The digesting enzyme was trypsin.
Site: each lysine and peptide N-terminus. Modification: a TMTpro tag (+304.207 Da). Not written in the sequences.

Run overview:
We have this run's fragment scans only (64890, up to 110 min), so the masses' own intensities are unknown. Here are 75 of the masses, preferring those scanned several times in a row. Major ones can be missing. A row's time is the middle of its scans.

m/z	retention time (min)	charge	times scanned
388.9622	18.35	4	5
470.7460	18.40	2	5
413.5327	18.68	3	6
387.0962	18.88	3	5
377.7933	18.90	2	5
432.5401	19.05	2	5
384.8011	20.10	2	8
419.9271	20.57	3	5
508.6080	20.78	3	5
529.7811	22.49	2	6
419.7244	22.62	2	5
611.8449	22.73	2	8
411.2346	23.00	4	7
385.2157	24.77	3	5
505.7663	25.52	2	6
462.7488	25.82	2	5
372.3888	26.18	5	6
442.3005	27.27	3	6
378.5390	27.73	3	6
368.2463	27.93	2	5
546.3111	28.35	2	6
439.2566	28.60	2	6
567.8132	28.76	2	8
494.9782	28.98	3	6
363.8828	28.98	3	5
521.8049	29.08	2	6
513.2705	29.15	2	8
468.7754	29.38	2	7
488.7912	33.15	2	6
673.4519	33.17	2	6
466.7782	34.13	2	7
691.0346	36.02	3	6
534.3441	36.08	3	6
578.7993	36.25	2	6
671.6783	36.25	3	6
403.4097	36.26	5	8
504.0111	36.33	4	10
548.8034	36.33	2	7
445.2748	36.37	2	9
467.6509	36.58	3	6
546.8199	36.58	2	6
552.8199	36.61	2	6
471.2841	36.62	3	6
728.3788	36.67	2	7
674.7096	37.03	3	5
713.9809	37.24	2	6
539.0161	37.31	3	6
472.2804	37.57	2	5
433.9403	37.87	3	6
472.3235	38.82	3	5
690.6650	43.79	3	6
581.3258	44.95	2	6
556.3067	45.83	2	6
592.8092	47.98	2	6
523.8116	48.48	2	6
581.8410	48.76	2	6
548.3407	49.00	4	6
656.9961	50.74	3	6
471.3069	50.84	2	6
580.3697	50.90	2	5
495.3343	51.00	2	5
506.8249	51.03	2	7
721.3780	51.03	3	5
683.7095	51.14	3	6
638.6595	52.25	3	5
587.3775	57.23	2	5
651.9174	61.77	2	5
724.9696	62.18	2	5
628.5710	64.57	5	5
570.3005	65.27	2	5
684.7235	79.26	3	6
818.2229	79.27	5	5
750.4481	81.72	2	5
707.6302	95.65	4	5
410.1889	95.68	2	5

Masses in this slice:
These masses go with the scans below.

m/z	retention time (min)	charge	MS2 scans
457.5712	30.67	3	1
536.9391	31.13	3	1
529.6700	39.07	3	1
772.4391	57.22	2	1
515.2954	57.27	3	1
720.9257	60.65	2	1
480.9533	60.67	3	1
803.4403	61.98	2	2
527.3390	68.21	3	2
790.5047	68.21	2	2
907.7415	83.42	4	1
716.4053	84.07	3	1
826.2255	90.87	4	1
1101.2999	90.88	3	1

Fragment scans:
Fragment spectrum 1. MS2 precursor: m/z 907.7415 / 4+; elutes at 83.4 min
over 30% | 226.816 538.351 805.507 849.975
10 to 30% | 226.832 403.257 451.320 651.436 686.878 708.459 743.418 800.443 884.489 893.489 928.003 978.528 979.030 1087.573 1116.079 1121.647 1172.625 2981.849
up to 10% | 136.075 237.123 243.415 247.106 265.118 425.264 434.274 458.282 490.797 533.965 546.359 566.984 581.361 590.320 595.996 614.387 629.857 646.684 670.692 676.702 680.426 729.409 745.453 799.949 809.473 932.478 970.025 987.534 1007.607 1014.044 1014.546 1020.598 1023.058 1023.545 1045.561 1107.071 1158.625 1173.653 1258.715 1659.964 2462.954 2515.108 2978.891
Rank 1: YIVEVVNHNLNVSSTAEGLYTSQPGISK
Posterior probability: 99%
Ions assigned: Imm-Y = 136.075, int. YT-CO = 237.123, int. YT-H2O = 247.106, int. YT = 265.118, y5++ = 403.257, y1 = 451.320, y6-H2O++ = 458.282, y2 = 538.351, b2 = 581.361, b8++ = 629.857, y3 = 651.436, b3 = 680.426, b9++ = 686.878, y4 = 708.459, b10++ = 743.418, b11++ = 800.443, y5 = 805.507, b4 = 809.473, b12++ = 849.975, b13-H2O++ = 884.489, b13++ = 893.489, b14-H2O++ = 928.003, b15-H2O++ = 978.528, b15-NH3++ = 979.030, b15++ = 987.534, b6 = 1007.607, b16-H2O++ = 1014.044, b16-NH3++ = 1014.546, y7 = 1020.598, b16++ = 1023.058, b17++ = 1087.573, b18-H2O++ = 1107.071, b18++ = 1116.079, b7 = 1121.647, b19++ = 1172.625, b8 = 1258.715

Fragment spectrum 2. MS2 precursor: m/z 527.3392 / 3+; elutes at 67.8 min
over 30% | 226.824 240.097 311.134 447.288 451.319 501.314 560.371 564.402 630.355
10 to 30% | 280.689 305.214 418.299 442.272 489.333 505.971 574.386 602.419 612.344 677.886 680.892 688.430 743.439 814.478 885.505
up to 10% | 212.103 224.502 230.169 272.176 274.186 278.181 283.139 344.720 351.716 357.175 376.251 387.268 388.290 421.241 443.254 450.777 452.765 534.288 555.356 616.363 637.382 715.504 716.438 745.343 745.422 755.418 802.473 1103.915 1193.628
Rank 1: AALQNTILK
Posterior probability: 99%
Ions assigned: whole tag = 305.214, b1 = 376.251, b2 = 447.288, y1 = 451.319, b3 = 560.371, y2 = 564.402, b4 = 688.430, b5 = 802.473, b6-H2O = 885.505

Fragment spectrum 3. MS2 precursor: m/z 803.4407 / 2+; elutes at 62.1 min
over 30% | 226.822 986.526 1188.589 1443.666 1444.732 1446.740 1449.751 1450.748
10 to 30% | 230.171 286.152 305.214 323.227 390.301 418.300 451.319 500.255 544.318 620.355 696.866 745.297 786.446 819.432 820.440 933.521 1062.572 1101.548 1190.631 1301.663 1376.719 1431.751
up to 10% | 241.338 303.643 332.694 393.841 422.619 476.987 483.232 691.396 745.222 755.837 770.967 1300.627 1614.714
Rank 1: ISDAEIEQLQR
Posterior probability: 99%
Ions assigned: y2-NH3 = 286.152, whole tag = 305.214, a1 = 390.301, b1 = 418.300, y4 = 544.318, b3 = 620.355, b4 = 691.396, y6 = 786.446, b5 = 820.440, b6 = 933.521, y8 = 986.526, b7 = 1062.572, y9 = 1101.548, y10 = 1188.589, b8 = 1190.631, b10 = 1431.751

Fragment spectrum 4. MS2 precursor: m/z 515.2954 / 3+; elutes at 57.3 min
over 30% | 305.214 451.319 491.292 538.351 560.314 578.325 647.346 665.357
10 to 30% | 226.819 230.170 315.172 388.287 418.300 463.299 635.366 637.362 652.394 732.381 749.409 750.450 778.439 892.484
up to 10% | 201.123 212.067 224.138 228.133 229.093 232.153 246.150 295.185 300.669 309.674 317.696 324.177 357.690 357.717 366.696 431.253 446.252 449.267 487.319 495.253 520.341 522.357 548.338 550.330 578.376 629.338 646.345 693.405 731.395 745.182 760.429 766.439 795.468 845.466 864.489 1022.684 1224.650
Rank 1: WSSLNNSK
Posterior probability: 99%
Ions assigned: int. SL = 201.123, int. LN = 228.133, int. NN = 229.093, whole tag = 305.214, y3-H2O++ = 317.696, y1 = 451.319, a1 = 463.299, b1 = 491.292, y2-H2O = 520.341, y2 = 538.351, a2 = 550.330, b2-H2O = 560.314, b2 = 578.325, y3-NH3 = 635.366, a3 = 637.362, b3-H2O = 647.346, y3 = 652.394, b3 = 665.357, y4-NH3 = 749.409, a4 = 750.450, b4-H2O = 760.429, y4 = 766.439, b4 = 778.439, a5 = 864.489, b5 = 892.484

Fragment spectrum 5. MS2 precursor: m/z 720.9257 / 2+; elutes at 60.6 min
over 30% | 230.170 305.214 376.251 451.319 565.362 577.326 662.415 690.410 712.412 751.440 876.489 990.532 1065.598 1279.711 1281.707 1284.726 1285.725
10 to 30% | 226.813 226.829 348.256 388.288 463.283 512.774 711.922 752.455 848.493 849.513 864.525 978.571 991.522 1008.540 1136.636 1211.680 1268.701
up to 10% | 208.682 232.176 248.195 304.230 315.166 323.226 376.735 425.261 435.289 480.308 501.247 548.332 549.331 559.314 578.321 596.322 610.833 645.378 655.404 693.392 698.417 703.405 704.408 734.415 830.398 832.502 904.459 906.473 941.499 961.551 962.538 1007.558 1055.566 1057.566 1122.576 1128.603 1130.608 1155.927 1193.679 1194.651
Rank 1: ASNLWNK
Posterior probability: 99%
Ions assigned: whole tag = 305.214, int. SNL = 315.166, a1 = 348.256, b1 = 376.251, a2 = 435.289, y1 = 451.319, b2 = 463.283, int. SNLW = 501.247, y2-NH3 = 548.332, a3 = 549.331, b3-H2O = 559.314, y2 = 565.362, b3 = 577.326, a4 = 662.415, b4 = 690.410, p-H2O++ = 711.922, p-NH3++ = 712.412, y3-NH3 = 734.415, y3 = 751.440, a5 = 848.493, y4 = 864.525, b5 = 876.489, y5-NH3 = 961.551, a6 = 962.538, y5 = 978.571, b6 = 990.532, y6 = 1065.598

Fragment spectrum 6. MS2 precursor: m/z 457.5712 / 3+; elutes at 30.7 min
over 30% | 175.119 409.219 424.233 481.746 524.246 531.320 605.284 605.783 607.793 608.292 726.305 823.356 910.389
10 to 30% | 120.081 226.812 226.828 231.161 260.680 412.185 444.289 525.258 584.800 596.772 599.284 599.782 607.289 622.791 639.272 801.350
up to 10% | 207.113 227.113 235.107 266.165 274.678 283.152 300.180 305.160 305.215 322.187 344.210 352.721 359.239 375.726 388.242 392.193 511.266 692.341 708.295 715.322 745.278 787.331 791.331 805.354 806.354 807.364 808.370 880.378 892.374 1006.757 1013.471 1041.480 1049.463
Rank 1: RSPSDDSFR
Posterior probability: 99%
Ions assigned: Imm-F = 120.081, y1 = 175.119, int. SF-CO = 207.113, b1++ = 231.161, int. SF = 235.107, b2-NH3++ = 266.165, b2++ = 274.678, y2-NH3 = 305.160, whole tag = 305.215, y2 = 322.187, y3-NH3 = 392.193, y3 = 409.219, y7++ = 412.185, b5++ = 424.233, b6++ = 481.746, y4 = 524.246, b7++ = 525.258, b2-NH3 = 531.320, y5 = 639.272, y6-H2O = 708.295, y6 = 726.305, y7-H2O = 805.354, y7-H2O isotope = 806.354, y7 = 823.356, y8-H2O = 892.374, y8 = 910.389

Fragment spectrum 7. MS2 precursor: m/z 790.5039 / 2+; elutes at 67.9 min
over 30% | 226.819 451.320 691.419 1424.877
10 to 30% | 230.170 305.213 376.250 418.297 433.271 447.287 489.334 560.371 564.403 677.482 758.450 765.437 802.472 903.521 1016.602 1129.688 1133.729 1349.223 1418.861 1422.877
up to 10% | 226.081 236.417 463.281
The same neutral mass as scan 2, at another charge and at about the same time. Shared peaks include that scan's b1, b2, b3, b5, y1 and y2.
Rank 1: AALQNTILK
Posterior probability: 99%
Ions assigned: whole tag = 305.213, b1 = 376.250, b2 = 447.287, y1 = 451.320, b3 = 560.371, y2 = 564.403, y3 = 677.482, b5 = 802.472, b6 = 903.521, b7 = 1016.602, b8 = 1129.688, y7 = 1133.729

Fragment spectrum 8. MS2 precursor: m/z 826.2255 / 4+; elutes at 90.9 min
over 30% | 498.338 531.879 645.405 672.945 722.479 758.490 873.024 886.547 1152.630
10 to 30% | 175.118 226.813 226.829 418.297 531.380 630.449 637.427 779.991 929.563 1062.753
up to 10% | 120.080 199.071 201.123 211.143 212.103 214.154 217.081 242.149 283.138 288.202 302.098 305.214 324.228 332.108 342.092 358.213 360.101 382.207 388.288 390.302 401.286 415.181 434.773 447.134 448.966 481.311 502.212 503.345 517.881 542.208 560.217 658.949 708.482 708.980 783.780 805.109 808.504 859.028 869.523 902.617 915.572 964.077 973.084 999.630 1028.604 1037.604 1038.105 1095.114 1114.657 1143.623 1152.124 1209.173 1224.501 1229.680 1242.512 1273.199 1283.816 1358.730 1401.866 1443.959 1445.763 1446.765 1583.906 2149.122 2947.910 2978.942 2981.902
Rank 1: LIVKPNAVNGELSEDDIQLFPLLR
Posterior probability: 90%
Ions assigned: Imm-F = 120.080, y1 = 175.118, int. SE-H2O = 199.071, int. LS = 201.123, int. PL = 211.143, int. PN = 212.103, int. IQ-CO = 214.154, int. SE = 217.081, int. IQ = 242.149, int. PNA = 283.138, y2 = 288.202, whole tag = 305.214, int. PLL = 324.228, int. SED = 332.108, int. EDD-H2O = 342.092, int. LFP = 358.213, int. EDD = 360.101, int. PNAV = 382.207, a1 = 390.302, y3 = 401.286, b1 = 418.297, int. SEDD = 447.134, y4-NH3 = 481.311, y4 = 498.338, b2 = 531.380, b4++ = 531.879, b3 = 630.449, b6++ = 637.427, y5 = 645.405, b7++ = 672.945, b8++ = 722.479, y6 = 758.490, y7-NH3 = 869.523, y7 = 886.547, b13-NH3++ = 964.077, y8 = 999.630, b14-NH3++ = 1028.604, b4 = 1062.753, y9 = 1114.657, b16-NH3++ = 1143.623, y10 = 1229.680, y11 = 1358.730, b8 = 1443.959, y12 = 1445.763, y12 isotope = 1446.765

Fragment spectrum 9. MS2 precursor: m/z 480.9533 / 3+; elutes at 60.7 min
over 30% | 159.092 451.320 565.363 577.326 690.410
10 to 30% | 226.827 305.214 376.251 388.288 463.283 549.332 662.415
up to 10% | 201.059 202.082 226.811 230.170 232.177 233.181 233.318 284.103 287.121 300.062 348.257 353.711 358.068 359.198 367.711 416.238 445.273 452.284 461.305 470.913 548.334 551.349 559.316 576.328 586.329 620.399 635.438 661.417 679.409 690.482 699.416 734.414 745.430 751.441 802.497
Same neutral mass as scan 5, in a different charge state and at about the same time. The peaks in common include scan 5's b1, b2, b3, b4, y1, y2 and y3.
Rank 1: ASNLWNK
Posterior probability: 99%
Ions assigned: Imm-W = 159.092, int. SN = 202.082, whole tag = 305.214, a1 = 348.257, y3-NH3++ = 367.711, b1 = 376.251, b2-H2O = 445.273, y1 = 451.320, b2 = 463.283, y2-NH3 = 548.334, a3 = 549.332, b3-H2O = 559.316, y2 = 565.363, b3 = 577.326, a4 = 662.415, b4 = 690.410, y3-NH3 = 734.414, y3 = 751.441

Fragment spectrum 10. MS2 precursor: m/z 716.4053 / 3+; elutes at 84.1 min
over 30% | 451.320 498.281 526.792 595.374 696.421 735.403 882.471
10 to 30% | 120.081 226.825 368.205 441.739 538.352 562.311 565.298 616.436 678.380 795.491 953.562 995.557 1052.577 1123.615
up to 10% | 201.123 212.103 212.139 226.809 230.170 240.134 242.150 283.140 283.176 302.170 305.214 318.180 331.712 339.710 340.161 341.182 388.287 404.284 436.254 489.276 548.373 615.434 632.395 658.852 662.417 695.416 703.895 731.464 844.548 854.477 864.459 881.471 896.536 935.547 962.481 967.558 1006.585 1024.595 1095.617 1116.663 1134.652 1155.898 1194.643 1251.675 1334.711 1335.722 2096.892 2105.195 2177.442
Rank 1: MEIGFLGAAGTVTGSK
Posterior probability: 99%
Ions assigned: Imm-F = 120.081, int. TV = 201.123, int. LGA = 242.150, int. TVT = 302.170, whole tag = 305.214, int. IGF = 318.180, y4-H2O++ = 339.710, b1 = 436.254, y1 = 451.320, y2 = 538.352, b2 = 565.298, y3 = 595.374, b3 = 678.380, y4 = 696.421, b4 = 735.403, y5 = 795.491, a5 = 854.477, b5-H2O = 864.459, b5 = 882.471, y6 = 896.536, y7-H2O = 935.547, y7 = 953.562, a6 = 967.558, b6 = 995.557, y8-H2O = 1006.585, y8 = 1024.595, b7 = 1052.577, a8 = 1095.617, b8 = 1123.615, y10-H2O = 1134.652, b9 = 1194.643, b10 = 1251.675, b11-H2O = 1334.711

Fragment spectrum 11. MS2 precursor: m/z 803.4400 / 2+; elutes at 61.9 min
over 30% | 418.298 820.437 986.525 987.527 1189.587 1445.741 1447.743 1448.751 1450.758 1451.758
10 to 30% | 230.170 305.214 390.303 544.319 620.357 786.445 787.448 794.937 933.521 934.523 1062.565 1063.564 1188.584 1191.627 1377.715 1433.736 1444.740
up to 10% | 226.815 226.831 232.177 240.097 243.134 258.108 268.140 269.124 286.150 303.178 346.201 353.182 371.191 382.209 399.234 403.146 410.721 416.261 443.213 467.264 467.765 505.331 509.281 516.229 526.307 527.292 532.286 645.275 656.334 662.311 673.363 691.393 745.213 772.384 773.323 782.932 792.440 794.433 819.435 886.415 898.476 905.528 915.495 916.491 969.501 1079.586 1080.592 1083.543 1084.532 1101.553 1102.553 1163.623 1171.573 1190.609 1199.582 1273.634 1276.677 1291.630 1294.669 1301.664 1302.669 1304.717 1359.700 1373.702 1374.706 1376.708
The same precursor as scan 3 and at about the same time. Recurring here: scan 3's b5, b6, b7, y4, y6, y8, y9 and y10.
Rank 1: ISDAEIEQLQR
Posterior probability: 99%
Ions assigned: y2-NH3 = 286.150, y2 = 303.178, whole tag = 305.214, int. IEQ-H2O = 353.182, int. IEQ = 371.191, a1 = 390.303, y3-NH3 = 399.234, int. SDAE = 403.146, y3 = 416.261, b1 = 418.298, int. AEIE = 443.213, b2 = 505.331, y4-H2O = 526.307, y4-NH3 = 527.292, y4 = 544.319, b3 = 620.357, y5-NH3 = 656.334, y5 = 673.363, b4 = 691.393, y6 = 786.445, a5 = 792.440, p-H2O++ = 794.433, b5 = 820.437, a6 = 905.528, y7 = 915.495, y7 isotope = 916.491, b6 = 933.521, b6 isotope = 934.523, y8-NH3 = 969.501, y8 = 986.525, b7 = 1062.565, y9-H2O = 1083.543, y9-NH3 = 1084.532, y9 = 1101.553, y10 = 1188.584

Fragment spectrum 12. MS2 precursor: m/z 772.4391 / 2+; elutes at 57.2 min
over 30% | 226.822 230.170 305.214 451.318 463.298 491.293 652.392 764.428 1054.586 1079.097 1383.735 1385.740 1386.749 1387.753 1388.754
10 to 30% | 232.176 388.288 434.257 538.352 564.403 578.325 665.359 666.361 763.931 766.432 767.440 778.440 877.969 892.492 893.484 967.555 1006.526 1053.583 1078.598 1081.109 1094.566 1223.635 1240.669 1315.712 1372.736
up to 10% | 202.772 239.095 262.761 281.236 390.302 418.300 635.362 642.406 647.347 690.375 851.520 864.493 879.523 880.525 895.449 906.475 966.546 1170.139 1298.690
Same neutral mass as scan 4, in a different charge state and at about the same time. Recurring here: scan 4's b2, b3, b4, b5, y1, y2, y3 and y4.
Rank 1: WSSLNNSK
Posterior probability: 99%
Ions assigned: whole tag = 305.214, y1 = 451.318, a1 = 463.298, b1 = 491.293, y2 = 538.352, b2 = 578.325, y3-NH3 = 635.362, b3-H2O = 647.347, y3 = 652.392, b3 = 665.359, p-NH3++ = 763.931, p-NH3++ isotope = 764.428, y4 = 766.432, b4 = 778.440, a5 = 864.493, y5 = 879.523, b5 = 892.492, y6 = 966.546, b6 = 1006.526, y7 = 1053.583

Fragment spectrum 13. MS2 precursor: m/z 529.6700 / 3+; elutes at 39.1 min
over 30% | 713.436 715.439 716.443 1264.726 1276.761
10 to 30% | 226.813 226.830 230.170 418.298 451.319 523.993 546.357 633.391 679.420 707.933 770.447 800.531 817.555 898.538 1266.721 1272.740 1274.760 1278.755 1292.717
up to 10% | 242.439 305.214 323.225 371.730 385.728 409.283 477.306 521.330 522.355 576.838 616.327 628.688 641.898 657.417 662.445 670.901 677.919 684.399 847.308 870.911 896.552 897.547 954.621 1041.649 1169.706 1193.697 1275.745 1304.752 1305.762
Rank 1: LQSHPLKR
Posterior probability: 99%
Ions assigned: whole tag = 305.214, b4++ = 385.728, y4++ = 409.283, b1 = 418.298, y6++ = 521.330, p-NH3+++ = 523.993, b2 = 546.357, y7-NH3++ = 576.838, b3 = 633.391, b4 = 770.447, y4-NH3 = 800.531, y4 = 817.555, y5 = 954.621, y6 = 1041.649, y7 = 1169.706

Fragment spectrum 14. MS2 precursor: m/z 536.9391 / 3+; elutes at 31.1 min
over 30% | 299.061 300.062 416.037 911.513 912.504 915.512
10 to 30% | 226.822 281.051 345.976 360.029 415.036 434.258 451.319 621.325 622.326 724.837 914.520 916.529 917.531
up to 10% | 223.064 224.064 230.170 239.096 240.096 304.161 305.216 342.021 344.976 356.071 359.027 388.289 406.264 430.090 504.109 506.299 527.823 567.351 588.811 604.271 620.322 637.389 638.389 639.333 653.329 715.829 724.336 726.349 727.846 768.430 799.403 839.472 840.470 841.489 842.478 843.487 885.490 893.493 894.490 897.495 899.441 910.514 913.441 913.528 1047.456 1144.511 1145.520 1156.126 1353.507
Rank 1: TRWQEGNEER
Posterior probability: 90%
Ions assigned: y2 = 304.161, whole tag = 305.216, b1 = 406.264, b7++ = 588.811, y5 = 604.271, b8++ = 653.329, y8 = 1047.456

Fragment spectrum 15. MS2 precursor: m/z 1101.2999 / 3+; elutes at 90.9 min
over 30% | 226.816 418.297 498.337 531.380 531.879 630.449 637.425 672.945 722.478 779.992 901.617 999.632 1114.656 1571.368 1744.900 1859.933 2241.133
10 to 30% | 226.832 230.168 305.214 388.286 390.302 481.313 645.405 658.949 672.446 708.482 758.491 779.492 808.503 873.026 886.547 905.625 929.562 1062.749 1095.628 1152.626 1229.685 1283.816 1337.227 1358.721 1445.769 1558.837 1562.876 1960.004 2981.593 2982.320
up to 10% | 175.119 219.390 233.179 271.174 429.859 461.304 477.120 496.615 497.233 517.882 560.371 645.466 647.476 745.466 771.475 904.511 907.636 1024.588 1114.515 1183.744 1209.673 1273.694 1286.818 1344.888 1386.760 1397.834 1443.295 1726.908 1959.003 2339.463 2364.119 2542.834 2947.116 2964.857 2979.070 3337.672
The same neutral mass as scan 8, at another charge and at about the same time. Recurring here: that scan's y5, y6, y7, y8, y9, y10, y11 and y12.
Rank 1: LIVKPNAVNGELSEDDIQLFPLLR
Posterior probability: 99%
Ions assigned: y1 = 175.119, y2-NH3 = 271.174, whole tag = 305.214, a1 = 390.302, b1 = 418.297, y4-NH3 = 481.313, y4 = 498.337, b2 = 531.380, b4++ = 531.879, b3 = 630.449, b6++ = 637.425, y5 = 645.405, b7++ = 672.945, b8++ = 722.478, y6 = 758.491, b9++ = 779.492, y7 = 886.547, y8 = 999.632, b4 = 1062.749, p-NH3+++ = 1095.628, y9 = 1114.656, y10 = 1229.685, b7 = 1344.888, y11 = 1358.721, y12 = 1445.769, y13 = 1558.837, y15-H2O = 1726.908, y15 = 1744.900

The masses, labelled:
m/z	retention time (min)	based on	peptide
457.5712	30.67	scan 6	RSPSDDSFR
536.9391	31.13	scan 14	TRWQEGNEER
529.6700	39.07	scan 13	LQSHPLKR
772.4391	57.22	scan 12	WSSLNNSK
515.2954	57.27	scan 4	WSSLNNSK
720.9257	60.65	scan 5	ASNLWNK
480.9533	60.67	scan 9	ASNLWNK
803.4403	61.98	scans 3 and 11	ISDAEIEQLQR
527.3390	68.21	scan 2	AALQNTILK
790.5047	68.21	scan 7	AALQNTILK
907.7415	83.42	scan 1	YIVEVVNHNLNVSSTAEGLYTSQPGISK
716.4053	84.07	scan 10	MEIGFLGAAGTVTGSK
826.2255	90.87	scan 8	LIVKPNAVNGELSEDDIQLFPLLR
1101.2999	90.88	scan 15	LIVKPNAVNGELSEDDIQLFPLLR